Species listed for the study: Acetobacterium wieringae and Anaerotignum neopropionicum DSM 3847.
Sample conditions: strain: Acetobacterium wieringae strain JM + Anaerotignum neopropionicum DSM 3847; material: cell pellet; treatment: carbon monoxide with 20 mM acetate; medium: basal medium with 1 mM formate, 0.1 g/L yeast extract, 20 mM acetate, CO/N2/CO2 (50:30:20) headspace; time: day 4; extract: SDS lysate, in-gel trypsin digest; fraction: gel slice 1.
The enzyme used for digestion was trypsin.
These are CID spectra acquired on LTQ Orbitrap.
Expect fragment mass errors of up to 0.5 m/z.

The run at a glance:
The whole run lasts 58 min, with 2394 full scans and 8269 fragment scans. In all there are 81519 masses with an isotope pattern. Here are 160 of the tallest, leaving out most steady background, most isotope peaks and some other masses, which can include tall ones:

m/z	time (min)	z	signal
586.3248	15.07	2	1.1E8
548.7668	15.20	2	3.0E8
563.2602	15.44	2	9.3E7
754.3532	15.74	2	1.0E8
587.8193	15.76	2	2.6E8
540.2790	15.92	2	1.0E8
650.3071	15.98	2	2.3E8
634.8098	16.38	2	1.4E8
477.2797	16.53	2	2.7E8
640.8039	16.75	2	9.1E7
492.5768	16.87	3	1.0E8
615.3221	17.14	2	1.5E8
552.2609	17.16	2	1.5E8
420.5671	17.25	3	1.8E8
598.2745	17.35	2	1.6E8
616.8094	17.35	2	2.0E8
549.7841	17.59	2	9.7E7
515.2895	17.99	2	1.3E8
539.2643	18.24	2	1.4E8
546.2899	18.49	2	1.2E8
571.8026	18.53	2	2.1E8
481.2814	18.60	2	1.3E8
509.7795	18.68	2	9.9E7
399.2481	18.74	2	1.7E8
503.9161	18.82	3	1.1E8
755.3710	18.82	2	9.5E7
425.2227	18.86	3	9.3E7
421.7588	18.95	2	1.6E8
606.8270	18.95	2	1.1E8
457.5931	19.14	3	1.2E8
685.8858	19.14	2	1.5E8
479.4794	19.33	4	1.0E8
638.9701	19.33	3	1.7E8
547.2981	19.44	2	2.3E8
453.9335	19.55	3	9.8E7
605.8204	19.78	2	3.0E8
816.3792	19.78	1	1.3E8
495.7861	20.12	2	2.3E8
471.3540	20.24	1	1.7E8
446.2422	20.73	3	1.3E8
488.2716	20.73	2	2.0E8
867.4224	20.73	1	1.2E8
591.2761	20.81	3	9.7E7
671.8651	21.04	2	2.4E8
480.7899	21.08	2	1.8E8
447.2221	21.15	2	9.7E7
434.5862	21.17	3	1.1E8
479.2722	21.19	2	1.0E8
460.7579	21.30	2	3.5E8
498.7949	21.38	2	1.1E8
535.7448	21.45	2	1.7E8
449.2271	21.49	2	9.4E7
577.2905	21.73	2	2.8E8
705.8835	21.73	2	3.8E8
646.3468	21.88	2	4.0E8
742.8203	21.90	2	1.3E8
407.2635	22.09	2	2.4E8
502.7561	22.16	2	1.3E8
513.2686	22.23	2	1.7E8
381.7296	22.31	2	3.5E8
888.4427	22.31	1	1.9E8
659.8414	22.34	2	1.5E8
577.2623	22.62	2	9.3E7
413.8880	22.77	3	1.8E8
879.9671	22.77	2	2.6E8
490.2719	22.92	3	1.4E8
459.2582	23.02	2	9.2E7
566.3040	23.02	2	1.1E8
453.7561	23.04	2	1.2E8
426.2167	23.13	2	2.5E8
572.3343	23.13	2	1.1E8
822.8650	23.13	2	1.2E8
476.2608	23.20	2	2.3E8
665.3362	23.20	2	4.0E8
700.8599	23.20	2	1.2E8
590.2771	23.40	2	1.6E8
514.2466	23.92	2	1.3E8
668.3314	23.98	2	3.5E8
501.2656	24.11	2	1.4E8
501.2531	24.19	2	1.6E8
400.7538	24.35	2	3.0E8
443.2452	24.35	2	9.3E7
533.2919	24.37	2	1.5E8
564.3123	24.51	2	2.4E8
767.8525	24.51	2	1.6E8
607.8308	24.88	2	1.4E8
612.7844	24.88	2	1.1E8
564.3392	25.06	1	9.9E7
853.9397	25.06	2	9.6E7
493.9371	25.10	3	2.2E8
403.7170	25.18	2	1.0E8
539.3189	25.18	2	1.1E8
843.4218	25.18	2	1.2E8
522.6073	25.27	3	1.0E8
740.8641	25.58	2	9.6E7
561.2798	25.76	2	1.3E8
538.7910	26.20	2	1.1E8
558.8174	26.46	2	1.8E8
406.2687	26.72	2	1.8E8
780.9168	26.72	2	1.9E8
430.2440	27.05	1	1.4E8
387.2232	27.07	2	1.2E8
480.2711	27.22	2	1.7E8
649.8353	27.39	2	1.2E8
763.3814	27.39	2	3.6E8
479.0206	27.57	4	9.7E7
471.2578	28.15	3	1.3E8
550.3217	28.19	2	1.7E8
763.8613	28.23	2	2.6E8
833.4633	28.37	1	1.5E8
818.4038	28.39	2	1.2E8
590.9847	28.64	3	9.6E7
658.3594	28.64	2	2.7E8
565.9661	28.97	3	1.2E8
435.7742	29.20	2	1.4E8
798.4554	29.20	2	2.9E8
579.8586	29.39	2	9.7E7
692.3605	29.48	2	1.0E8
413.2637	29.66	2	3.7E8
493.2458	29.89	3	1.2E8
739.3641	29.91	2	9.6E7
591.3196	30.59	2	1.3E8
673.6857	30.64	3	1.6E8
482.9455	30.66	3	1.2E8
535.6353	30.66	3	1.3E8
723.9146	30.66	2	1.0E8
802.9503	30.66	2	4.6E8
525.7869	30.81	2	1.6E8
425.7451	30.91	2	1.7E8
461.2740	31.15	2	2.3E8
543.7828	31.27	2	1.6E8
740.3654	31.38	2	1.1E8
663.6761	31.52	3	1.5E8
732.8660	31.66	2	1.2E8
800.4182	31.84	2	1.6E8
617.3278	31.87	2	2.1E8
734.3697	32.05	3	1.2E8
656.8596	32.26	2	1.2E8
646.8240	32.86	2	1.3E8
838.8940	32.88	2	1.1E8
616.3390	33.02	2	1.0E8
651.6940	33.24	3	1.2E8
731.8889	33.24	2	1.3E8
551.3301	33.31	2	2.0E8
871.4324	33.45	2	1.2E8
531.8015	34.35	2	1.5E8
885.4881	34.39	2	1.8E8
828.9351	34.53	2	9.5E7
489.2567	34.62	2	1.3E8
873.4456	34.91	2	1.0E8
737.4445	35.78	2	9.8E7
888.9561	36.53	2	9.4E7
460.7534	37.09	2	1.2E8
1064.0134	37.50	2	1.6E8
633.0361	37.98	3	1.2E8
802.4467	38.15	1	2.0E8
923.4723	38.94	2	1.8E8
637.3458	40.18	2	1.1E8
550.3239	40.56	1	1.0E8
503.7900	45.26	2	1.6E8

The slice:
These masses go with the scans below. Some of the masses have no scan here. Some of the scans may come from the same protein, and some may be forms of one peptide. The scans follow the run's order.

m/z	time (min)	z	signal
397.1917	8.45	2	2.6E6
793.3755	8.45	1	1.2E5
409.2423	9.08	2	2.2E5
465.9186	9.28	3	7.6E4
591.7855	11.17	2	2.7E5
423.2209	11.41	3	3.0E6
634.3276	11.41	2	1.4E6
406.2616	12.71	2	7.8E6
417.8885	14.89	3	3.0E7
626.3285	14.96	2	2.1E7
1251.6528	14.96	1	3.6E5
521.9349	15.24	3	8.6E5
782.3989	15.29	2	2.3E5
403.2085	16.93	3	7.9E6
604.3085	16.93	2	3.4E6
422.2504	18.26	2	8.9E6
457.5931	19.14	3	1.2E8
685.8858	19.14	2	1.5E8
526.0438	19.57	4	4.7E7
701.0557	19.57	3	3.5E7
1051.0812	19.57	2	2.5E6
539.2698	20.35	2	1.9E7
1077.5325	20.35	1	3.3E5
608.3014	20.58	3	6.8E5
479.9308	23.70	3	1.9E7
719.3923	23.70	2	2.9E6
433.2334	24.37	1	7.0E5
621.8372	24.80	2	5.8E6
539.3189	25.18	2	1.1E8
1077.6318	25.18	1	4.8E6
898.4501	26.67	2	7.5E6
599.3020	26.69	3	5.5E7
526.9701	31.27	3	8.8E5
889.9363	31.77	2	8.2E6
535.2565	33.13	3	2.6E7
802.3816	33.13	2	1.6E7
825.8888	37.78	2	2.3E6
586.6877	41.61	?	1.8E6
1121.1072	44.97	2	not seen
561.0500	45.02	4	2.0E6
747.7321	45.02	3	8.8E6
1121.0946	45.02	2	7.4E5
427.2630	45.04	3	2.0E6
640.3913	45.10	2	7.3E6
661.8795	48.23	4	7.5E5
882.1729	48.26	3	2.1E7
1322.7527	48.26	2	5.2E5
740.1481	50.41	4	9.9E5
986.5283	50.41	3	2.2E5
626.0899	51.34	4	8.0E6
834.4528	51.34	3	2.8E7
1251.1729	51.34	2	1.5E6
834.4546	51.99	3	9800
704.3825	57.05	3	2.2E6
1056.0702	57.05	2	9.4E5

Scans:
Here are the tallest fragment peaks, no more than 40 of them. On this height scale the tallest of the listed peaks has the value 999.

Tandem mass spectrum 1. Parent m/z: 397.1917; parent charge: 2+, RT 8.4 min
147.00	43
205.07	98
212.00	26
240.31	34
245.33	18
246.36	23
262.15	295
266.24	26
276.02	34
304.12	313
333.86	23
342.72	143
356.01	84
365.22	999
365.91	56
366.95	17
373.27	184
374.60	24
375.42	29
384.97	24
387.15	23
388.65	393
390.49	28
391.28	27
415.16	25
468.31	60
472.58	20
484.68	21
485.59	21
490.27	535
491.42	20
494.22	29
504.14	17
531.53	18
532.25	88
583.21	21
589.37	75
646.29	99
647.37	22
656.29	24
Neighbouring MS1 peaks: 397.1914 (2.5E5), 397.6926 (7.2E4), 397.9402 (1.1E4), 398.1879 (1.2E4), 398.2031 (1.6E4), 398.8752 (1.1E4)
Peptide: M[Oxidation]GVVEDK 0.99
Fragment assignments: {"490.27": "y4", "388.65": "p-H2O^2", "304.12": "b3", "262.15": "y2", "373.27": "y3-H2O", "646.29": "y6", "205.07": "b2", "532.25": "b5", "589.37": "y5", "147.00": "y1", "491.42": "y4 iso1"}

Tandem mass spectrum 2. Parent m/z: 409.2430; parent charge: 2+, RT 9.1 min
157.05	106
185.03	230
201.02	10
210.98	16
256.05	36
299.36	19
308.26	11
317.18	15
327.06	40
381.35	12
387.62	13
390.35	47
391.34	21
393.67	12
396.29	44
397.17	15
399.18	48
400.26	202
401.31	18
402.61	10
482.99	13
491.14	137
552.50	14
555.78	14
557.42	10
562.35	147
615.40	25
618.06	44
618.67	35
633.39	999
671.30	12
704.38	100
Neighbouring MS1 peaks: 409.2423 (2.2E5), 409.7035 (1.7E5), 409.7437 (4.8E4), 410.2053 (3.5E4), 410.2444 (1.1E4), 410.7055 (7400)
Peptide: LAAATAATK 0.99
Fragment assignments: {"633.39": "y7", "185.03": "b2", "400.26": "p-H2O^2", "562.35": "y6", "491.14": "y5", "157.05": "a2", "704.38": "y8", "390.35": "y4", "327.06": "b4", "256.05": "b3", "615.40": "y7-H2O"}

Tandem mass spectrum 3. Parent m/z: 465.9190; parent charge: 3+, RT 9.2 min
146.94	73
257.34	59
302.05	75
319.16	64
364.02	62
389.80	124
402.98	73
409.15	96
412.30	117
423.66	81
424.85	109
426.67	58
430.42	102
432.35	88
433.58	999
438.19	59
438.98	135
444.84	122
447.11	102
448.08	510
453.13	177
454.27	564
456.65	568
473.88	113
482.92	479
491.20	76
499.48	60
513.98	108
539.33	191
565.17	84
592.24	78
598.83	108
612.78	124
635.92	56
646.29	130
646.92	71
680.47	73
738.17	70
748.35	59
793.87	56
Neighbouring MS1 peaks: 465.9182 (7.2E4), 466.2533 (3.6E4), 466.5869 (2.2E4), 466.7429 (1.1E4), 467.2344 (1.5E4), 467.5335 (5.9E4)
Peptide: NGM[Oxidation]IVSPHPTAKK 0.98
Fragment assignments: {"433.58": "y8^2", "482.92": "y9^2", "539.33": "y10^2", "612.78": "y11^2", "389.80": "y7^2", "473.88": "y9-H2O^2", "447.11": "y4", "409.15": "y11^3", "432.35": "b4", "302.05": "b3-NH3", "146.94": "y1", "319.16": "b3", "426.67": "b8^2"}

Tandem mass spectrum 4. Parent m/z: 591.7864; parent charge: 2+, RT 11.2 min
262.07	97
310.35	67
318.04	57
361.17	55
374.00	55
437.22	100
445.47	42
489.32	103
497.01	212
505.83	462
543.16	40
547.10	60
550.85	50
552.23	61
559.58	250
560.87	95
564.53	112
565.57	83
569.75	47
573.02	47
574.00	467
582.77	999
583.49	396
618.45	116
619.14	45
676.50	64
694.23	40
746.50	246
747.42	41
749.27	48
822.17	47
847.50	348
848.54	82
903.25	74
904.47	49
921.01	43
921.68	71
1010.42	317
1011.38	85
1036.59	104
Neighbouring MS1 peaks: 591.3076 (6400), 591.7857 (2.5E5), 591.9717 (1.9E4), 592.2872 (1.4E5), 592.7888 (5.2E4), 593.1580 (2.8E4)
Peptide: ATYTQEQVDK 0.99
Fragment assignments: {"582.77": "p-H2O^2", "505.83": "y8^2", "847.50": "y7", "1010.42": "y8", "746.50": "y6", "497.01": "y8-H2O^2", "618.45": "y5", "1036.59": "b9", "489.32": "y4", "437.22": "b4", "262.07": "y2", "1011.38": "y8 iso1", "848.54": "y7 iso1", "921.68": "b8", "676.50": "b6-H2O", "318.04": "b3-H2O", "361.17": "y3", "374.00": "y6^2", "747.42": "y6 iso1", "694.23": "b6"}

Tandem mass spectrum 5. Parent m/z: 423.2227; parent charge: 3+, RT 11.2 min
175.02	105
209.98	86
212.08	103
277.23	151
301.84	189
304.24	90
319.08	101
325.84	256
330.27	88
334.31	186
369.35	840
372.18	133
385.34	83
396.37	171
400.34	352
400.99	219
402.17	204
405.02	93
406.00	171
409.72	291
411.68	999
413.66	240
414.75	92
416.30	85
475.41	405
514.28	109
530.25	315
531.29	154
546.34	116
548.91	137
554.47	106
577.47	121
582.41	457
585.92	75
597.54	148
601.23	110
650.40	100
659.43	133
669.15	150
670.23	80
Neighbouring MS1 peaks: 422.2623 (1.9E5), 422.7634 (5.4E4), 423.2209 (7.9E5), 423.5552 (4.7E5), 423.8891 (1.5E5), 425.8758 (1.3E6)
Relative to scan 3, this peptide measures about 128.09 Da lighter. Shifted by that mass, divided by the ion's charge: scan 3's y7^2 to 325.84 (y6^2 here), y8^2 to 369.35 (y7^2 here), y11^2 to 548.91 (y10^2 here).
Peptide: NGM[Oxidation]IVSPHPTAK 0.99
Fragment assignments: {"369.35": "y7^2", "475.41": "y9^2 or b9^2", "325.84": "y6^2", "548.91": "y10^2", "577.47": "y11^2", "514.28": "b5-NH3", "319.08": "b3 or y3", "650.40": "y6", "416.30": "y4"}

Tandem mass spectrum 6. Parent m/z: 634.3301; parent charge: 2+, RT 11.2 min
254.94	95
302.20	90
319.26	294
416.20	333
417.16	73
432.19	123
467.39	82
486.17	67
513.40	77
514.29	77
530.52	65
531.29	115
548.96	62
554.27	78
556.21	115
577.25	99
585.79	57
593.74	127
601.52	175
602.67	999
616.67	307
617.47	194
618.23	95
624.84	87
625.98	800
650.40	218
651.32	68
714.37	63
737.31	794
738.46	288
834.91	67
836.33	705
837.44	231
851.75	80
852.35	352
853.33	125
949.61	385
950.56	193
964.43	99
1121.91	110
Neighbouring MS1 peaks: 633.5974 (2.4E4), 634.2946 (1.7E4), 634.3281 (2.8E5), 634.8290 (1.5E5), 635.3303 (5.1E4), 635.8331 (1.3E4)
Same neutral mass as scan 5, at another charge and at about the same time. Recurring here: scan 5's y4, y6, y10^2 and y11^2.
Peptide: NGM[Oxidation]IVSPHPTAK 0.99
Fragment assignments: {"737.31": "y7", "836.33": "y8", "949.61": "y9", "852.35": "b8", "416.20": "y4", "319.26": "y3 or b3", "738.46": "y7 iso1", "837.44": "y8 iso1", "650.40": "y6", "950.56": "y9 iso1", "853.33": "b8 iso1", "432.19": "b4", "531.29": "b5", "577.25": "y11^2", "302.20": "b3-NH3 or y3-NH3", "514.29": "b5-NH3", "513.40": "b5-H2O", "417.16": "y4 iso1", "651.32": "y6 iso1", "548.96": "y10^2"}

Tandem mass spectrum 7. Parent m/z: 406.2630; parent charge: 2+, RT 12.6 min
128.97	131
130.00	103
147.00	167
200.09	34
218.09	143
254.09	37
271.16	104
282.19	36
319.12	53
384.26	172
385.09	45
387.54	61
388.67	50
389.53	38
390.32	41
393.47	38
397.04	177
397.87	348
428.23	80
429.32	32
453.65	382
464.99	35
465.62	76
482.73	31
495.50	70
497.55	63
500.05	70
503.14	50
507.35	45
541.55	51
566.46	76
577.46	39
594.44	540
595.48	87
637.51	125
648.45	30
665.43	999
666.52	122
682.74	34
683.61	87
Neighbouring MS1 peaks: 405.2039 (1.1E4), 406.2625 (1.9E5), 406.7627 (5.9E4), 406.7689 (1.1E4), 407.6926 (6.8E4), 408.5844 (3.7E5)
Peptide: NRIPLAK 0.75
Fragment assignments: {"665.43": "b6", "594.44": "b5", "397.04": "p-H2O^2", "384.26": "b3", "147.00": "y1", "218.09": "y2", "128.97": "y1-H2O", "637.51": "a6", "666.52": "b6 iso1", "271.16": "b2", "595.48": "b5 iso1", "428.23": "y4", "541.55": "y5", "385.09": "b3 iso1", "577.46": "b5-NH3", "254.09": "b2-NH3", "200.09": "y2-H2O", "429.32": "y4 iso1", "648.45": "b6-NH3"}

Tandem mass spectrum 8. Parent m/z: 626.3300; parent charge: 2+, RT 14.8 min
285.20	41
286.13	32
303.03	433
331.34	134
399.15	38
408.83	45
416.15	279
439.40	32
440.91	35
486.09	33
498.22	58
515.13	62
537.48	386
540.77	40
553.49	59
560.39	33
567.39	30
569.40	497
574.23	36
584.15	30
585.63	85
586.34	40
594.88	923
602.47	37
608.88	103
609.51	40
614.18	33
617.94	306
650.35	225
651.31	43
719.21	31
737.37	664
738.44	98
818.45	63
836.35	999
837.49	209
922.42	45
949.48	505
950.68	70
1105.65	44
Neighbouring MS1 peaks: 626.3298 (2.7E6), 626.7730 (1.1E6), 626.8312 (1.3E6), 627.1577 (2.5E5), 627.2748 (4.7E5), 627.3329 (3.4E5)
Against scan 6, the neutral mass is about 16.00 Da lighter. Shared peaks include that scan's y6, y7 and y9. Moved by the same mass, divided by the ion's charge: that scan's b5 to 515.13, y10^2 to 540.77, y11^2 to 569.40.
Peptide: NGMIVSPHPTAK 0.99
Fragment assignments: {"836.35": "y8 or b8", "737.37": "y7", "949.48": "y9", "569.40": "y11^2", "303.03": "b3", "416.15": "b4 or y4", "650.35": "y6", "738.44": "y7 iso1", "950.68": "y9 iso1", "515.13": "b5", "498.22": "b5-NH3", "651.31": "y6 iso1", "540.77": "y10^2", "574.23": "a6", "584.15": "b6-H2O"}

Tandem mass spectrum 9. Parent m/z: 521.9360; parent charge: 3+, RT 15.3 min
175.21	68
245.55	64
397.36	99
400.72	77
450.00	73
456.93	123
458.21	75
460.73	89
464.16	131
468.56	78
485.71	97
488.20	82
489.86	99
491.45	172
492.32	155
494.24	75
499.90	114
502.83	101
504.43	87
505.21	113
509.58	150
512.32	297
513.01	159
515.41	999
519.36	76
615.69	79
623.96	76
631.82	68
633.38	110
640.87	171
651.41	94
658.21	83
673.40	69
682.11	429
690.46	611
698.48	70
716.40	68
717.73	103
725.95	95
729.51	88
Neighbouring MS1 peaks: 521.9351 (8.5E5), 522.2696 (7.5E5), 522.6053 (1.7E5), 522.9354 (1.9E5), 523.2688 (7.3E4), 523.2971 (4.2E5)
Peptide: LAVEETKM[Oxidation]GVVEDK 0.99
Fragment assignments: {"690.46": "y12^2", "640.87": "y11^2", "397.36": "y7^2", "725.95": "y13^2", "488.20": "b9^2", "631.82": "y11-H2O^2", "245.55": "y4^2"}

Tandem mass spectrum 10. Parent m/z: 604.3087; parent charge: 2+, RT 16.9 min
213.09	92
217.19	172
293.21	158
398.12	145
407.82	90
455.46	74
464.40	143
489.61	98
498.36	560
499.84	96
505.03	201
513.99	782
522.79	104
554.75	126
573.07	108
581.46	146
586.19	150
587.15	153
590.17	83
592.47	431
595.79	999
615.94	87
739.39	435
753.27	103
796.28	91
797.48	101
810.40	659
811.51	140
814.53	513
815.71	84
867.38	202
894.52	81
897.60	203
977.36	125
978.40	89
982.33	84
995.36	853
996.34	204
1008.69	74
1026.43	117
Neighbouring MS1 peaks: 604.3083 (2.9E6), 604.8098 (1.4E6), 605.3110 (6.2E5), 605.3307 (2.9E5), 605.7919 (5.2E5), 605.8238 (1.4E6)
Peptide: VIKNHFASEY 0.99
Fragment assignments: {"995.36": "y8", "513.99": "b9^2", "810.40": "b7", "498.36": "y8^2", "739.39": "b6", "592.47": "b5", "996.34": "y8 iso1", "897.60": "b8", "867.38": "y7", "398.12": "y3", "811.51": "b7 iso1", "554.75": "y9^2", "977.36": "y8-H2O", "1026.43": "b9", "753.27": "y6", "213.09": "b2", "978.40": "y8-H2O iso1", "1008.69": "b9-H2O", "455.46": "b4"}

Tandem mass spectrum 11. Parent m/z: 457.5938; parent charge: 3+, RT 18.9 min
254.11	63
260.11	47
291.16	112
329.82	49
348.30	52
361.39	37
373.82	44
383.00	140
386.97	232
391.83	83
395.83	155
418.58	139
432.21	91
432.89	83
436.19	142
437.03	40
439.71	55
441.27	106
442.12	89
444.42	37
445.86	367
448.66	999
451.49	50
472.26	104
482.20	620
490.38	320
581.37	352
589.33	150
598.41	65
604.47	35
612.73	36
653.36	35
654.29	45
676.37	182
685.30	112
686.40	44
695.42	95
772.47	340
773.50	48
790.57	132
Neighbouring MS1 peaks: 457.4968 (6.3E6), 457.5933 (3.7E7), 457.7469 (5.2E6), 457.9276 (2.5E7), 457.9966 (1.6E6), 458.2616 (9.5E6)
Peptide: RPEVVNSVETLK 0.99
Fragment assignments: {"482.20": "b4", "581.37": "b5", "490.38": "y4", "676.37": "y6", "395.83": "y7^2", "589.33": "y5", "436.19": "y8-H2O^2", "291.16": "b5^2", "441.27": "b8^2", "472.26": "y4-H2O", "695.42": "b6", "432.21": "b8-H2O^2", "391.83": "b7^2", "254.11": "b2", "348.30": "b6^2", "329.82": "y6-H2O^2", "260.11": "y2", "612.73": "b11^2"}

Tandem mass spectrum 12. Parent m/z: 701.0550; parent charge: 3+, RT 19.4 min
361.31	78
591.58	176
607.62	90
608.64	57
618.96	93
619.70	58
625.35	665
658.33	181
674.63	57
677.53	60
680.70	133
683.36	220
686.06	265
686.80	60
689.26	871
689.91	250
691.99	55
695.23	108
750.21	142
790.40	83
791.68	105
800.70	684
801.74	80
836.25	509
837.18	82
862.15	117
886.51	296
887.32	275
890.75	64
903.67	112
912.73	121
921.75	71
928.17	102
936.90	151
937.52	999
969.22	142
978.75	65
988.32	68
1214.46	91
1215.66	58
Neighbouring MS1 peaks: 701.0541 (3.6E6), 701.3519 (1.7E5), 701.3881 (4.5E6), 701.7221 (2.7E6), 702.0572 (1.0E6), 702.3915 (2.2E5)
Peptide: EVTTATKRPEVVNSVETLK 0.99
Fragment assignments: {"800.70": "y14^2", "625.35": "y17^3", "836.25": "y15^2", "886.51": "y16^2", "686.06": "y12^2", "658.33": "y6-H2O or y18^3", "591.58": "y16^3", "936.90": "y17^2", "750.21": "y13^2", "969.22": "b18-H2O^2", "912.73": "b17-H2O^2", "862.15": "b16-H2O^2", "695.23": "p-H2O^3", "791.68": "y14-H2O^2", "928.17": "y17-H2O^2", "1214.46": "y11", "790.40": "y7", "361.31": "y3", "921.75": "b17^2", "988.32": "y9", "1215.66": "y11 iso1"}

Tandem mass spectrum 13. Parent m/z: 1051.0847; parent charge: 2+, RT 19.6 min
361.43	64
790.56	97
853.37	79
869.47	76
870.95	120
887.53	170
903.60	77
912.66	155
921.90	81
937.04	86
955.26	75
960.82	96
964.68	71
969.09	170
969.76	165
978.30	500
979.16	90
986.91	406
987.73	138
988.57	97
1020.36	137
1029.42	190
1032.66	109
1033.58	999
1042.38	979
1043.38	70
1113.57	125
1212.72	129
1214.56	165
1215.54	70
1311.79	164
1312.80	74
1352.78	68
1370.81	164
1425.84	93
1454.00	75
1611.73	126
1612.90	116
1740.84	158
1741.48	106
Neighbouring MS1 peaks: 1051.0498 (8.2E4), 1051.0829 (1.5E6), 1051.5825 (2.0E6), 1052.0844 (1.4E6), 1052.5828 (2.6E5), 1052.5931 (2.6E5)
Same neutral mass as scan 12, in a different charge state and at about the same time. Shared peaks include scan 12's y3, y7, y9, y11 and y17^2.
Peptide: EVTTATKRPEVVNSVETLK 0.99
Fragment assignments: {"1042.38": "p-H2O^2", "978.30": "b18^2", "986.91": "y18^2", "887.53": "b8", "1214.56": "y11", "1370.81": "y12", "1311.79": "b12", "1740.84": "b16", "912.66": "b17-H2O^2", "1212.72": "b11", "1113.57": "b10", "870.95": "b16^2", "790.56": "y7", "988.57": "y9", "1425.84": "b13", "937.04": "y17^2", "869.47": "b8-H2O", "1312.80": "b12 iso1", "1215.54": "y11 iso1", "1352.78": "y12-H2O", "361.43": "y3"}

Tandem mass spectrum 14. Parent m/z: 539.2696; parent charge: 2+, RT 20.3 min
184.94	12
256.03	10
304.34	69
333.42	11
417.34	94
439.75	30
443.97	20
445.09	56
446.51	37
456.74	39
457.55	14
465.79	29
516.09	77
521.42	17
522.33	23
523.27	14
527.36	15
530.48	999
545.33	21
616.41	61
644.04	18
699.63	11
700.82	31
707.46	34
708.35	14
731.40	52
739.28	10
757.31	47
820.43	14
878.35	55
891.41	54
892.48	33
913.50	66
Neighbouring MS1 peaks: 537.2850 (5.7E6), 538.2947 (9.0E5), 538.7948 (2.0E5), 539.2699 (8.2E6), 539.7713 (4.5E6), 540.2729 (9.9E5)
Peptide: QAFDAQLRE 0.99
Fragment assignments: {"530.48": "p-H2O^2", "417.34": "y3", "304.34": "y2", "913.50": "b8-NH3", "616.41": "y5", "878.35": "y7", "731.40": "y6", "757.31": "b7-NH3", "439.75": "y7^2", "545.33": "y4", "527.36": "y4-H2O"}

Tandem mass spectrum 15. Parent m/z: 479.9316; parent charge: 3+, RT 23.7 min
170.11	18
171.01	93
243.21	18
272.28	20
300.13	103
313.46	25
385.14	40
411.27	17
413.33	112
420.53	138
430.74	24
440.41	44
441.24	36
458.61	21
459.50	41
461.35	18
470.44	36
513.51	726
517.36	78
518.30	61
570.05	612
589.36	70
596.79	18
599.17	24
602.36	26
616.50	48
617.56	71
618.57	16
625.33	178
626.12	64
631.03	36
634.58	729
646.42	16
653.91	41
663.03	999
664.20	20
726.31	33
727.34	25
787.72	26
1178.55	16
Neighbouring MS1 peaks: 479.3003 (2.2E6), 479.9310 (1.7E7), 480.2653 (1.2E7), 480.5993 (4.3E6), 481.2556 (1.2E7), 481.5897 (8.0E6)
Peptide: LGEIGEIHPM[Oxidation]VVK 0.99
Fragment assignments: {"663.03": "y12^2", "634.58": "y11^2", "513.51": "y9^2", "570.05": "y10^2", "625.33": "y11-H2O^2", "420.53": "y7^2", "413.33": "b4", "300.13": "b3 or b6^2", "171.01": "b2", "589.36": "y5", "653.91": "y12-H2O^2", "470.44": "b5", "726.31": "y6", "599.17": "b6", "272.28": "a3"}

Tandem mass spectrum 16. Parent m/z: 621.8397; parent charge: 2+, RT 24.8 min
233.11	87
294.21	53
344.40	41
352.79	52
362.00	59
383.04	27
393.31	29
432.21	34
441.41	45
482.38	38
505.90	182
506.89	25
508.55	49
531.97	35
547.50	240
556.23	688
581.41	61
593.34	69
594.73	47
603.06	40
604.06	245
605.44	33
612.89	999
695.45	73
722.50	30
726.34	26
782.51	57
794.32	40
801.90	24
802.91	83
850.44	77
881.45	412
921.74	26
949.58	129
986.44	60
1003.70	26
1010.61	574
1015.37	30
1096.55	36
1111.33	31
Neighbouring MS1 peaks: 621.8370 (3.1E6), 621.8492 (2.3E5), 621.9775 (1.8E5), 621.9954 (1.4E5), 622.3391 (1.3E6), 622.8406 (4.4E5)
Compared with scan 11, the neutral mass is about 128.09 Da lighter. The peaks in common include that scan's b4, b5 and b6.
Peptide: RPEVVNSVETL 0.99
Fragment assignments: {"612.89": "p-H2O^2", "556.23": "b10^2", "1010.61": "b9", "881.45": "b8", "547.50": "b10-H2O^2", "505.90": "b9^2", "233.11": "y2", "695.45": "b6", "581.41": "b5", "782.51": "b7", "482.38": "b4"}

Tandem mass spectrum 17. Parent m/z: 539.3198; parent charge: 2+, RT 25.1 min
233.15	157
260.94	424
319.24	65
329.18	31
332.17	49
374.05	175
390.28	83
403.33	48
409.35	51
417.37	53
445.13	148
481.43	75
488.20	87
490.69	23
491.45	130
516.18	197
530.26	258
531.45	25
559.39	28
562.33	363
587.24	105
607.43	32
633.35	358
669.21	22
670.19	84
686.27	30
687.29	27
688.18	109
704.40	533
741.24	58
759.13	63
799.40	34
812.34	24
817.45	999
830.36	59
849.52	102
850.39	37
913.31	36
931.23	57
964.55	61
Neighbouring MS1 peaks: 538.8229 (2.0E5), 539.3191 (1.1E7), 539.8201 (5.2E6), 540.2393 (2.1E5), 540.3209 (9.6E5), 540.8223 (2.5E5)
Against scan 2, this peptide measures about 260.15 Da heavier. Recurring here: that scan's y4, y5, y6, y7 and y8. Moved by the same mass: that scan's b2 to 445.13 (b4 here), b3 to 516.18 (b5 here), b4 to 587.24 (b6 here).
Peptide: IFLAAATAATK 0.99
Fragment assignments: {"817.45": "y9", "704.40": "y8", "260.94": "b2", "562.33": "y6", "633.35": "y7", "530.26": "p-H2O^2", "516.18": "b5", "374.05": "b3", "233.15": "a2", "445.13": "b4", "491.45": "y5", "688.18": "b7", "587.24": "b6", "488.20": "a5", "670.19": "b7-H2O", "390.28": "y4", "319.24": "y3", "759.13": "b8", "964.55": "y10", "830.36": "b9", "741.24": "b8-H2O", "931.23": "b10", "417.37": "a4", "409.35": "y9^2", "913.31": "b10-H2O", "799.40": "y9-H2O", "686.27": "y8-H2O", "812.34": "b9-H2O"}

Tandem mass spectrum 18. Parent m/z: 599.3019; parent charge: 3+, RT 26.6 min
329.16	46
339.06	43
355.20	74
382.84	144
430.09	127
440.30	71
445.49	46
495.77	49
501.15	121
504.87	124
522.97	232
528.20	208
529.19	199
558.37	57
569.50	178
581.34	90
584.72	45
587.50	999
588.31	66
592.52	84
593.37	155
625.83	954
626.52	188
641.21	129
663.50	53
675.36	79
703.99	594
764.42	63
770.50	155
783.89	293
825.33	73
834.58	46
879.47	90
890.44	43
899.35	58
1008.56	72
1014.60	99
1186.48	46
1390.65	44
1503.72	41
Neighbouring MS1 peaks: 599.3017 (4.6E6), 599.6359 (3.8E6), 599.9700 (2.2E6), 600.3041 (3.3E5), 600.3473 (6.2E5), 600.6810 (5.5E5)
Peptide: QTC[Carbamidomethyl]GVLEEDTAFGIKK 0.99
Fragment assignments: {"625.83": "y11^2", "703.99": "y13^2", "783.89": "y14^2", "522.97": "y14^3", "528.20": "b5-H2O", "569.50": "y10^2", "593.37": "p-H2O^3", "770.50": "b7-H2O", "382.84": "y7^2", "641.21": "b6-H2O", "430.09": "b4-NH3", "504.87": "y9^2", "879.47": "y8", "592.52": "y5", "675.36": "y12^2", "1008.56": "y9", "440.30": "y8^2", "764.42": "y7", "899.35": "b8-H2O", "558.37": "b10-H2O^2", "663.50": "y6", "495.77": "y9-H2O^2", "834.58": "y15^2", "445.49": "y4", "1186.48": "b11-H2O", "1390.65": "b13-H2O", "1503.72": "b14-H2O"}

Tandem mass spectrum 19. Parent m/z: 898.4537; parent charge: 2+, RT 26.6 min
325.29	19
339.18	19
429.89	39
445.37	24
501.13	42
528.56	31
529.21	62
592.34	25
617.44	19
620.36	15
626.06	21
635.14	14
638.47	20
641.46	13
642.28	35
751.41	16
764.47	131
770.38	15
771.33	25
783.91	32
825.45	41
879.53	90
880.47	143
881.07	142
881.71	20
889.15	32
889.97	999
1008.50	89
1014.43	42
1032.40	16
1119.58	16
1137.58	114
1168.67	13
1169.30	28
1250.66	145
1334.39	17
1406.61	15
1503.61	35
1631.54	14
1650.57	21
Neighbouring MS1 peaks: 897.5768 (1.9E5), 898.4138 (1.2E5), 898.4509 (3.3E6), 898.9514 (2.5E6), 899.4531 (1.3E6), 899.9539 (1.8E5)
Same neutral mass as scan 18, in a different charge state and at about the same time. Shared peaks include scan 18's y4, y5, y7, y8, y9, y11^2 and y14^2.
Peptide: QTC[Carbamidomethyl]GVLEEDTAFGIKK 0.99
Fragment assignments: {"1250.66": "y11", "764.47": "y7", "1137.58": "y10", "879.53": "y8", "1008.50": "y9", "529.21": "b5-NH3", "1014.43": "b9-H2O", "642.28": "b6-NH3", "1503.61": "b14-H2O", "783.91": "y14^2", "592.34": "y5", "771.33": "b7-NH3", "445.37": "y4", "626.06": "y11^2", "1032.40": "b9", "1119.58": "y10-H2O", "770.38": "b7-H2O"}

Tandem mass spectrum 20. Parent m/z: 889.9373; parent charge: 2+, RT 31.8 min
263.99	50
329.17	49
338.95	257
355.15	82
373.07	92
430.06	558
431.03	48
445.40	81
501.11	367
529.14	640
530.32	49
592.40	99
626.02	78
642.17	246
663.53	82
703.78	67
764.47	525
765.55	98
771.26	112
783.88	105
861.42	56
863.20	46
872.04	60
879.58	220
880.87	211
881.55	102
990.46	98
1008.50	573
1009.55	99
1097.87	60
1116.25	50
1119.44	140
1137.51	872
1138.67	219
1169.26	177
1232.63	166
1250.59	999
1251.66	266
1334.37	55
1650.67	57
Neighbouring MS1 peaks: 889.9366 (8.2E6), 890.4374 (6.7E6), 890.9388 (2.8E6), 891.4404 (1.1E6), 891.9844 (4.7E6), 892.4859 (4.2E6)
Compared with scan 18, this peptide measures about 17.02 Da lighter. The peaks in common include scan 18's y5, y6, y7, y8, y9, y11^2, y13^2 and y14^2.
Peptide: [Gln->pyro-Glu]-QTC[Carbamidomethyl]GVLEEDTAFGIKK 0.99
Fragment assignments: {"1250.59": "y11", "1137.51": "y10", "529.14": "b5", "1008.50": "y9", "430.06": "b4", "764.47": "y7", "501.11": "a5", "1251.66": "y11 iso1", "642.17": "b6", "879.58": "y8", "1138.67": "y10 iso1", "880.87": "p-H2O^2", "1232.63": "y11-H2O", "1119.44": "y10-H2O", "771.26": "b7", "783.88": "y14^2", "592.40": "y5", "1009.55": "y9 iso1", "765.55": "y7 iso1", "990.46": "y9-H2O", "373.07": "b3", "355.15": "b3-H2O", "663.53": "y6", "445.40": "y4", "626.02": "y11^2", "703.78": "y13^2", "1650.67": "y15-NH3", "861.42": "y8-H2O", "1334.37": "b12", "1116.25": "b10", "530.32": "b5 iso1", "431.03": "b4 iso1"}

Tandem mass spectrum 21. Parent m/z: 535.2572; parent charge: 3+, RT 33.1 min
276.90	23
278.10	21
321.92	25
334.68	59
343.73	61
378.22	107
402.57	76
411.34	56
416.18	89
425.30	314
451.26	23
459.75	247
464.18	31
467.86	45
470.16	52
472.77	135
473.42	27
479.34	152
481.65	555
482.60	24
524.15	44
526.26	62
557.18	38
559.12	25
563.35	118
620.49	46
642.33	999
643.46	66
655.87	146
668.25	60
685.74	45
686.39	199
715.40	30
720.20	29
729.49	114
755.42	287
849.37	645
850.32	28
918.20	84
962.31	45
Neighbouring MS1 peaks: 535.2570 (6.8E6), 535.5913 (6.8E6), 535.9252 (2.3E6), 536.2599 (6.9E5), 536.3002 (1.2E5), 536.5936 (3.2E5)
Peptide: NHFASEYIYNAFK 0.99
Fragment assignments: {"642.33": "y5", "849.37": "b7", "481.65": "b8^2", "425.30": "b7^2", "755.42": "y6", "459.75": "y7^2", "686.39": "b6", "479.34": "y4", "655.87": "b11^2", "472.77": "b8-H2O^2", "563.35": "b9^2", "729.49": "b12^2", "378.22": "y6^2", "416.18": "b7-H2O^2", "643.46": "y5 iso1", "343.73": "b6^2", "470.16": "b4", "620.49": "b10^2", "962.31": "b8", "557.18": "b5", "850.32": "b7 iso1", "321.92": "y5^2"}

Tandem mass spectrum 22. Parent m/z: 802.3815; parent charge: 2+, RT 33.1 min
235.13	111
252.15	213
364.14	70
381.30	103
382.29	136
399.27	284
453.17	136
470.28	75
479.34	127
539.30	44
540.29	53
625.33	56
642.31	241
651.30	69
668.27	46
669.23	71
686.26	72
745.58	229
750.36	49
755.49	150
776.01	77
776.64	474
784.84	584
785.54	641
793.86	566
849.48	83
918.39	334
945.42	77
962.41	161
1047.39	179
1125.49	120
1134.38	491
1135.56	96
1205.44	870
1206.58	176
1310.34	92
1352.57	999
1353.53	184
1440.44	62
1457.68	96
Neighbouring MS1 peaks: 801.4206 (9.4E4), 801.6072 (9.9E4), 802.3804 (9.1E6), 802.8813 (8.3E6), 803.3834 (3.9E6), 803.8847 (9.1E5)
The same neutral mass as scan 21, at another charge and at about the same time. Recurring here: scan 21's b4, b6, b7, b8, y4, y5 and y6.
Peptide: NHFASEYIYNAFK 0.99
Fragment assignments: {"1352.57": "y11", "1205.44": "y10", "1134.38": "y9", "918.39": "y7", "399.27": "b3", "642.31": "y5", "745.58": "y12^2", "252.15": "b2", "1353.53": "y11 iso1", "1047.39": "y8", "1206.58": "y10 iso1", "962.41": "b8", "755.49": "y6", "382.29": "b3-NH3", "453.17": "b4-NH3", "479.34": "y4", "1125.49": "b9", "235.13": "b2-NH3", "381.30": "b3-H2O", "1135.56": "y9 iso1", "1457.68": "b12", "1310.34": "b11", "849.48": "b7", "945.42": "b8-NH3", "470.28": "b4", "686.26": "b6", "669.23": "b6-NH3", "1440.44": "b12-NH3", "625.33": "y5-NH3", "540.29": "b5-NH3", "668.27": "b6-H2O", "539.30": "b5-H2O"}

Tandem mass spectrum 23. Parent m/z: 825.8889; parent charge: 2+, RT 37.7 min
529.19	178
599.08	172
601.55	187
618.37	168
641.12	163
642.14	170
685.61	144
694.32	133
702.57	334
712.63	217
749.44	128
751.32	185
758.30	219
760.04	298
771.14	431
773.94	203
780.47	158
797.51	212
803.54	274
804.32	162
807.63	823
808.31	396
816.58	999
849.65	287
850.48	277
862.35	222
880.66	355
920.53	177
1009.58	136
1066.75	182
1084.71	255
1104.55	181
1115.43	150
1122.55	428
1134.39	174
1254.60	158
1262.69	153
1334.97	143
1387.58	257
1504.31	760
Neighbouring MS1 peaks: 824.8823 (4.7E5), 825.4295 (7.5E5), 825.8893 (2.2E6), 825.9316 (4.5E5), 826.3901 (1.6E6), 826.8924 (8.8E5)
Compared with scan 20, this peptide measures about 128.10 Da lighter. Recurring here: that scan's b5, b6 and b7. Shifted by that mass: that scan's y8 to 751.32 (y7 here), y9 to 880.66 (y8 here), y10 to 1009.58 (y9 here), y11 to 1122.55 (y10 here).
Peptide: [Gln->pyro-Glu]-QTC[Carbamidomethyl]GVLEEDTAFGIK 0.90
Fragment assignments: {"816.58": "p-H2O^2", "771.14": "b7", "1122.55": "y10", "880.66": "y8", "862.35": "y8-H2O", "751.32": "y7", "1104.55": "y10-H2O", "529.19": "b5", "642.14": "b6", "618.37": "y6-H2O", "1009.58": "y9"}

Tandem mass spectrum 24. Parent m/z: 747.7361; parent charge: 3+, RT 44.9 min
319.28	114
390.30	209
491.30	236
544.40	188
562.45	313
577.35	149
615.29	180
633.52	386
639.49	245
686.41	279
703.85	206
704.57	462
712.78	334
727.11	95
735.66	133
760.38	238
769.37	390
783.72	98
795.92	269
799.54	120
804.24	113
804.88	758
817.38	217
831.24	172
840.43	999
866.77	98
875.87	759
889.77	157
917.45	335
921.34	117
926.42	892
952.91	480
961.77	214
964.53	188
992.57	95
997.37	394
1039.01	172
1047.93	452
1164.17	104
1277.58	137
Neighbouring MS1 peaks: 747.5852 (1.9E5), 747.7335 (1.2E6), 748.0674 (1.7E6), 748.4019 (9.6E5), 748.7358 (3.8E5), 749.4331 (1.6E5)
Relative to scan 17, the neutral mass is about 1163.56 Da heavier. The peaks in common include that scan's y3, y4, y5, y6, y7, y8, y9 and y10.
Peptide: ATYTQEQVDKIFLAAATAATK 0.99
Fragment assignments: {"840.43": "b15^2", "926.42": "b17^2", "875.87": "b16^2", "804.88": "b14^2", "704.57": "y8", "1047.93": "b20^2", "997.37": "b19^2", "769.37": "b13^2", "633.52": "y7", "712.78": "b12^2", "562.45": "y6", "686.41": "y8-H2O", "795.92": "b14-H2O^2", "639.49": "b11^2", "760.38": "b13-H2O^2", "491.30": "y5", "817.38": "y9", "390.30": "y4", "703.85": "b12-H2O^2", "544.40": "y6-H2O", "964.53": "y10", "615.29": "y7-H2O", "1039.01": "b20-H2O^2", "1277.58": "b11", "799.54": "y9-H2O", "921.34": "b8", "319.28": "y3"}

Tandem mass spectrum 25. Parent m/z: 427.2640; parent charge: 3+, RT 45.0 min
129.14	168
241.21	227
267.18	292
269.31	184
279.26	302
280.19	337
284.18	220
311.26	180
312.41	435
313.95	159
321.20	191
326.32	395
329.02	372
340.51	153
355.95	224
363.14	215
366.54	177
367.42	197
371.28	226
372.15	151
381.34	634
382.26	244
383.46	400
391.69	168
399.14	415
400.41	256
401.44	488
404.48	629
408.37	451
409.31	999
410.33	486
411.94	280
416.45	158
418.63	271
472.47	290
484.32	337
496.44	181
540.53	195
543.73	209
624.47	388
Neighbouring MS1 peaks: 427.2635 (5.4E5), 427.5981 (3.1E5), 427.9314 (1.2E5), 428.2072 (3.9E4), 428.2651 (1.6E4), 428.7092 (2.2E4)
Peptide: AEIPAAAIAAIIR 0.95
Fragment assignments: {"401.44": "y3", "383.46": "y3-H2O", "624.47": "b7", "329.02": "y6^2", "472.47": "y4", "540.53": "y11^2"}

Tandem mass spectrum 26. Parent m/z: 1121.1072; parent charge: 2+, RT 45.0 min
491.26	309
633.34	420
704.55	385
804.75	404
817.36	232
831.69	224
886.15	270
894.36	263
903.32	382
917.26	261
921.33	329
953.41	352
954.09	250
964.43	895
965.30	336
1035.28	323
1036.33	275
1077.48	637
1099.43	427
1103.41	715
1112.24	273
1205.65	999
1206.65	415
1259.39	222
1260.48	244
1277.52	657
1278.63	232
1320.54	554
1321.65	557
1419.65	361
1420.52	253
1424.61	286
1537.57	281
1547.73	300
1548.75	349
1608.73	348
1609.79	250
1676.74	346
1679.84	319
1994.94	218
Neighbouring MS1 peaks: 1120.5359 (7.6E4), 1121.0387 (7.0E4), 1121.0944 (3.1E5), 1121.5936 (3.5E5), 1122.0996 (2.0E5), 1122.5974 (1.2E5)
Same neutral mass as scan 24, in a different charge state and at about the same time. The peaks in common include scan 24's b8, b11, b14^2, y5, y7, y8, y9 and y10.
Peptide: ATYTQEQVDKIFLAAATAATK 0.90
Fragment assignments: {"1205.65": "y12", "964.43": "y10", "1277.52": "b11", "1077.48": "y11", "1321.65": "y13 iso1", "1320.54": "y13", "633.34": "y7", "1206.65": "y12 iso1", "804.75": "b14^2", "704.55": "y8", "903.32": "b8-H2O or y17^2", "1419.65": "y14", "953.41": "y18^2", "1548.75": "y15 iso1", "1608.73": "b14", "1676.74": "y16", "965.30": "y10 iso1", "921.33": "b8", "1035.28": "y19^2", "1679.84": "b15", "491.26": "y5", "1547.73": "y15", "1424.61": "b12", "1537.57": "b13", "1112.24": "p-H2O^2", "894.36": "y17-H2O^2 or y17-NH3^2", "1420.52": "y14 iso1", "1609.79": "b14 iso1", "1260.48": "b11-NH3", "817.36": "y9", "1278.63": "b11 iso1", "1259.39": "b11-H2O"}

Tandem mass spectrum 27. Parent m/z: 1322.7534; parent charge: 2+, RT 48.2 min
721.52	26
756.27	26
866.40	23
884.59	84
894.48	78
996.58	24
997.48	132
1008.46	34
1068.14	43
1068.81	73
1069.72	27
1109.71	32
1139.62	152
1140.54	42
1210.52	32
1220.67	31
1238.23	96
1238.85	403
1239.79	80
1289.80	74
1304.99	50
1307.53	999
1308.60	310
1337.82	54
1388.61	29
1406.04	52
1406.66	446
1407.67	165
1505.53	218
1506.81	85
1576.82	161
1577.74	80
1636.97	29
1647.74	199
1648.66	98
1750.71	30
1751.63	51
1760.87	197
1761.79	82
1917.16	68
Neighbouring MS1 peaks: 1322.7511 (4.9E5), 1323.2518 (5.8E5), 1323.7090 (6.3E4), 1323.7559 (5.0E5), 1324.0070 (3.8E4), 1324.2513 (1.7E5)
Peptide: KIFEPIGVIAAVVPTTNPTSTTIFK 0.90
Fragment assignments: {"1307.53": "y12", "1406.66": "y13", "1238.85": "b12", "1308.60": "y12 iso1", "1505.53": "y14", "1647.74": "y16", "1760.87": "y17", "1407.67": "y13 iso1", "1576.82": "y15", "1139.62": "b11", "997.48": "b9", "1648.66": "y16 iso1", "884.59": "b8", "1761.79": "y17 iso1", "1239.79": "b12 iso1", "1577.74": "y15 iso1", "894.48": "y8", "1289.80": "y12-H2O", "1917.16": "y19", "1337.82": "b13", "1140.54": "b11 iso1", "1008.46": "y9", "1109.71": "y10", "1210.52": "y11", "1220.67": "b12-H2O", "1636.97": "b16", "1388.61": "y13-H2O", "866.40": "b8-H2O"}

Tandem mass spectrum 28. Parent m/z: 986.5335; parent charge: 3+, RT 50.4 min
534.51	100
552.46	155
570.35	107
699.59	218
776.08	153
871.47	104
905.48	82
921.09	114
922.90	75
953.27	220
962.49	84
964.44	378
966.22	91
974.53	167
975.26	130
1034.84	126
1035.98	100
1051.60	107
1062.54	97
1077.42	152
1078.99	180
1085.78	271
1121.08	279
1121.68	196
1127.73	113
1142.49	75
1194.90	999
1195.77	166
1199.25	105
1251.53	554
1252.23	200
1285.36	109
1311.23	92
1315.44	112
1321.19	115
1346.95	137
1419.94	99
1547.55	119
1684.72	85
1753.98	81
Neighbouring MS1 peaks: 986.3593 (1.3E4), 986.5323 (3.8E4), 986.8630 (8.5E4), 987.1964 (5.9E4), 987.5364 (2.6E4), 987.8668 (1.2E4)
Against scan 26, this peptide measures about 716.38 Da heavier. The peaks in common include that scan's y10, y11, y14, y15, y18^2 and y19^2.
Peptide: EAQKIFATYTQEQVDKIFLAAATAATK 0.90
Fragment assignments: {"1194.90": "y22^2", "1251.53": "y23^2", "964.44": "y10", "1121.08": "y21^2", "1085.78": "y20^2", "953.27": "y18^2", "1077.42": "y11", "1034.84": "y19^2", "1547.55": "y15", "1127.73": "b19^2", "1315.44": "y24^2", "570.35": "b5", "1419.94": "y14", "1062.54": "b18-NH3^2 or b18-H2O^2", "1311.23": "b24-H2O^2"}

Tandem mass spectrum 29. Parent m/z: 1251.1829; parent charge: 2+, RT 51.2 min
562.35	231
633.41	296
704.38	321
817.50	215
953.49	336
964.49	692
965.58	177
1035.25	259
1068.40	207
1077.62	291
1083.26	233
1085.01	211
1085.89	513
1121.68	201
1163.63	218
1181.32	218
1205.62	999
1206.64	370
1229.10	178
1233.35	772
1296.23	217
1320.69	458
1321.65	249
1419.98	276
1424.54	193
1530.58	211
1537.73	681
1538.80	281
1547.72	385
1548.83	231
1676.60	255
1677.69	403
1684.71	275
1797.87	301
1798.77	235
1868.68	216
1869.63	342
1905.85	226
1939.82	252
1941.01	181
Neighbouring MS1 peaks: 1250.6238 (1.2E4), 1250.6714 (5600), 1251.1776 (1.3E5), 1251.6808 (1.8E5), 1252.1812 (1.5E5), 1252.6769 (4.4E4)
Against scan 26, this peptide measures about 260.15 Da heavier. Recurring here: scan 26's y11, y12, y13, y14, y15, y16, y18^2 and y19^2. Shifted by that mass: scan 26's b8 to 1181.32 (b10 here), b11 to 1537.73 (b13 here), b12 to 1684.71 (b14 here), b13 to 1797.87 (b15 here), b14 to 1868.68 (b16 here).
Peptide: IFATYTQEQVDKIFLAAATAATK 0.90
Fragment assignments: {"1205.62": "y12", "964.49": "y10", "1537.73": "b13", "1085.89": "y20^2", "1320.69": "y13", "1547.72": "y15", "1206.64": "y12 iso1", "953.49": "y18^2", "704.38": "y8", "1797.87": "b15", "633.41": "y7", "1077.62": "y11", "1538.80": "b13 iso1", "1419.98": "y14", "1684.71": "b14", "1035.25": "y19^2", "1676.60": "y16", "1939.82": "b17", "1321.65": "y13 iso1", "1798.77": "b15 iso1", "1548.83": "y15 iso1", "562.35": "y6", "1905.85": "y18", "1163.63": "b10-H2O", "1181.32": "b10", "1868.68": "b16", "817.50": "y9", "1424.54": "b12", "1941.01": "b17 iso1", "965.58": "y10 iso1"}

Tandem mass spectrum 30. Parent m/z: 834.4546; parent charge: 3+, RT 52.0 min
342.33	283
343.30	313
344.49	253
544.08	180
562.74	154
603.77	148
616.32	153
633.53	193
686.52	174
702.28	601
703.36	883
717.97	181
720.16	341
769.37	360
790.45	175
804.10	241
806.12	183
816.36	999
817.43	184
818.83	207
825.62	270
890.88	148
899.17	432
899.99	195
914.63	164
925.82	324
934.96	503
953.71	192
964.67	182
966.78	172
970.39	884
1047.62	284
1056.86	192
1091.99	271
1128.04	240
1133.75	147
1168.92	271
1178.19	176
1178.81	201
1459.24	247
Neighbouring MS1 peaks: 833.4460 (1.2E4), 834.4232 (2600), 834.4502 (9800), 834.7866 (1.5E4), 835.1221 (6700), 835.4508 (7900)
The same neutral mass as scan 29, at another charge. Recurring here: that scan's y7, y10 and y18^2.
Peptide: IFATYTQEQVDKIFLAAATAATK 0.90
Fragment assignments: {"970.39": "b17^2", "934.96": "b16^2", "899.17": "b15^2", "769.37": "b13^2", "1047.62": "b19-H2O^2", "1091.99": "b20^2", "825.62": "b7", "1128.04": "b21^2", "633.53": "y7", "1056.86": "b19^2", "953.71": "y18^2", "964.67": "y10", "1178.19": "b22^2", "686.52": "y8-H2O", "616.32": "y7-NH3", "603.77": "y12^2"}

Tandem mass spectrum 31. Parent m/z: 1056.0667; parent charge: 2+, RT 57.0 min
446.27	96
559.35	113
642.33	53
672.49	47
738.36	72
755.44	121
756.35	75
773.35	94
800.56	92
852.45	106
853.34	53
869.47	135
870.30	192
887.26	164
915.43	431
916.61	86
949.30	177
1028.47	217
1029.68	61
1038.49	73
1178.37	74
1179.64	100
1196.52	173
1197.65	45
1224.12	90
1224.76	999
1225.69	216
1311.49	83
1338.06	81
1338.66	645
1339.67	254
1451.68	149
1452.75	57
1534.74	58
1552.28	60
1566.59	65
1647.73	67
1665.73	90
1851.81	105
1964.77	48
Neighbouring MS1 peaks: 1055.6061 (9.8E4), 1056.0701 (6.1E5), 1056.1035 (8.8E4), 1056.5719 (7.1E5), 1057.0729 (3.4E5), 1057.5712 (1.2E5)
Peptide: TLTDNDINPVIDQILGELK 0.99
Fragment assignments: {"1224.76": "y11", "1338.66": "y12", "915.43": "y8", "1339.67": "y12 iso1", "1028.47": "y9", "1225.69": "y11 iso1", "870.30": "b8-NH3", "949.30": "y17^2", "1196.52": "b11", "887.26": "b8", "1451.68": "y13", "869.47": "b8-H2O", "755.44": "b7-H2O", "559.35": "y5", "1851.81": "b17", "1179.64": "b11-NH3", "446.27": "y4", "773.35": "b7", "800.56": "y7", "1665.73": "b15", "916.61": "y8 iso1", "1311.49": "b12", "1178.37": "b11-H2O", "1647.73": "b15-H2O", "1566.59": "y14", "1534.74": "b14-H2O", "1452.75": "y13 iso1", "642.33": "b6-H2O", "1964.77": "b18", "672.49": "y6", "1197.65": "b11 iso1"}

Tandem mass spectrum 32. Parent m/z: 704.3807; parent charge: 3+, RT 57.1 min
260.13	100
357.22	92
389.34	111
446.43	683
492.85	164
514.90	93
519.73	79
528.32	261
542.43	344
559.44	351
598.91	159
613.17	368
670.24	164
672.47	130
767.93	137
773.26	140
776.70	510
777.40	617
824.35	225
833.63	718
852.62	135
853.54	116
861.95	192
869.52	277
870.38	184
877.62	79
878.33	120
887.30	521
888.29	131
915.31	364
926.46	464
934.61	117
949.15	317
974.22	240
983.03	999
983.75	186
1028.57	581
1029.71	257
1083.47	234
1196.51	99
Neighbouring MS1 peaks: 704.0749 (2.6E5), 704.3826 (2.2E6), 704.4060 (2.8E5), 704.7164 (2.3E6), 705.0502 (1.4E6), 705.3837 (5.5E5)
Same neutral mass as scan 31, at another charge and at about the same time. The peaks in common include that scan's b8, b11, y4, y5, y6, y8, y9 and y17^2.
Peptide: TLTDNDINPVIDQILGELK 0.99
Fragment assignments: {"983.03": "b18^2", "833.63": "b15^2", "446.43": "y4", "1028.57": "y9", "887.30": "b8", "776.70": "b14^2", "926.46": "b17^2", "613.17": "y11^2", "915.31": "y8", "559.44": "y5", "542.43": "b10^2", "949.15": "y17^2", "528.32": "b5-NH3", "1029.71": "y9 iso1", "974.22": "b18-H2O^2", "1083.47": "b10", "824.35": "b15-H2O^2", "861.95": "b16^2", "492.85": "b9^2", "670.24": "y12^2", "598.91": "b11^2", "773.26": "b7", "767.93": "b14-H2O^2", "888.29": "b8 iso1", "672.47": "y6", "389.34": "y3", "260.13": "y2", "1196.51": "b11", "514.90": "y9^2"}

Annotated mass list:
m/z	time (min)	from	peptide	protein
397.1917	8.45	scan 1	M[Oxidation]GVVEDK	adhE
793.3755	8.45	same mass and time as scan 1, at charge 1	M[Oxidation]GVVEDK	adhE
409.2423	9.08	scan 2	LAAATAATK	adhE
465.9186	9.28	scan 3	NGM[Oxidation]IVSPHPTAKK	adhE
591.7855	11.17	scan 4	ATYTQEQVDK	adhE
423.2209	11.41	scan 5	NGM[Oxidation]IVSPHPTAK	adhE
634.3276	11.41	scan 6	NGM[Oxidation]IVSPHPTAK	adhE
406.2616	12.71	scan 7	NRIPLAK (uncertain)	adhE, if the peptide is right
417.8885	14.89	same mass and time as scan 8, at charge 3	NGMIVSPHPTAK	adhE
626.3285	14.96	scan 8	NGMIVSPHPTAK	adhE
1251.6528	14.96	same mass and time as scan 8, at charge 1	NGMIVSPHPTAK	adhE
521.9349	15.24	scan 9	LAVEETKM[Oxidation]GVVEDK	adhE
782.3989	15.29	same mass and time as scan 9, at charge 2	LAVEETKM[Oxidation]GVVEDK	adhE
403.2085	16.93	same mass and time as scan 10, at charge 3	VIKNHFASEY	adhE
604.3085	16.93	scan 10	VIKNHFASEY	adhE
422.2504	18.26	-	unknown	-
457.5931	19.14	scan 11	RPEVVNSVETLK	adhE
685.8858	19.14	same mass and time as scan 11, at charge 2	RPEVVNSVETLK	adhE
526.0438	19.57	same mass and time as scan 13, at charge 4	EVTTATKRPEVVNSVETLK	adhE
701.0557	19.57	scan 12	EVTTATKRPEVVNSVETLK	adhE
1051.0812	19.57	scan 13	EVTTATKRPEVVNSVETLK	adhE
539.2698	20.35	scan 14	QAFDAQLRE	pheT
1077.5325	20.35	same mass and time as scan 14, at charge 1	QAFDAQLRE	pheT
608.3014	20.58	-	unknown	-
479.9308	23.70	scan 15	LGEIGEIHPM[Oxidation]VVK	pheT
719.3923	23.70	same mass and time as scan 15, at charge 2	LGEIGEIHPM[Oxidation]VVK	pheT
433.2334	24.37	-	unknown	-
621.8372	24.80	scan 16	RPEVVNSVETL	adhE
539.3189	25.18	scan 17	IFLAAATAATK	adhE
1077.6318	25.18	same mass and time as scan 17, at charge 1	IFLAAATAATK	adhE
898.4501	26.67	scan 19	QTC[Carbamidomethyl]GVLEEDTAFGIKK	adhE
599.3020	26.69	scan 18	QTC[Carbamidomethyl]GVLEEDTAFGIKK	adhE
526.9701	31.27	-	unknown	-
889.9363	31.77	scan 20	[Gln->pyro-Glu]-QTC[Carbamidomethyl]GVLEEDTAFGIKK	adhE
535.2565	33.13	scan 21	NHFASEYIYNAFK	adhE
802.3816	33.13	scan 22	NHFASEYIYNAFK	adhE
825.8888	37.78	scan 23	[Gln->pyro-Glu]-QTC[Carbamidomethyl]GVLEEDTAFGIK	adhE
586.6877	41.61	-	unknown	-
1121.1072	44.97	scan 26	ATYTQEQVDKIFLAAATAATK	adhE
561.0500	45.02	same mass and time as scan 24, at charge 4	ATYTQEQVDKIFLAAATAATK	adhE
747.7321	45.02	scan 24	ATYTQEQVDKIFLAAATAATK	adhE
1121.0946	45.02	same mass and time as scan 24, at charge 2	ATYTQEQVDKIFLAAATAATK	adhE
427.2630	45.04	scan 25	AEIPAAAIAAIIR	pheT
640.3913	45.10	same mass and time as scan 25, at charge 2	AEIPAAAIAAIIR	pheT
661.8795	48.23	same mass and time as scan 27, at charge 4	KIFEPIGVIAAVVPTTNPTSTTIFK	adhE
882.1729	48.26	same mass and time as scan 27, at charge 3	KIFEPIGVIAAVVPTTNPTSTTIFK	adhE
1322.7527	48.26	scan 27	KIFEPIGVIAAVVPTTNPTSTTIFK	adhE
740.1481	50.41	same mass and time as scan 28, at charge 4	EAQKIFATYTQEQVDKIFLAAATAATK	adhE
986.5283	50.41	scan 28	EAQKIFATYTQEQVDKIFLAAATAATK	adhE
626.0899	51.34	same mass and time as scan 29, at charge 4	IFATYTQEQVDKIFLAAATAATK	adhE
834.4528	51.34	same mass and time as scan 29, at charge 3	IFATYTQEQVDKIFLAAATAATK	adhE
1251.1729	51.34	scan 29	IFATYTQEQVDKIFLAAATAATK	adhE
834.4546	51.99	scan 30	IFATYTQEQVDKIFLAAATAATK	adhE
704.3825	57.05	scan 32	TLTDNDINPVIDQILGELK	pheT
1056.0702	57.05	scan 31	TLTDNDINPVIDQILGELK	pheT

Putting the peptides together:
- Scans 1, 2, 3, 4, 5, 6, 8, 9, 10, 11, 12, 13, 16, 17, 18, 19, 20, 21, 22, 23, 24, 26, 27, 28, 29 and 30: 18 peptides of Aldehyde-alcohol dehydrogenase (adhE, A0A136WFY6, Anaerotignum neopropionicum). These scans cover residues 8-26, 34-60, 68-97, 100-139 and 148-160 of its 880 residues. Scan 7 may belong here too.
- Scans 14, 15, 25, 31 and 32: 4 peptides of Phenylalanine--tRNA ligase beta subunit (pheT, A0ABY6HKW3). These scans cover residues 655-667, 714-726 and 766-793 of its 793 residues.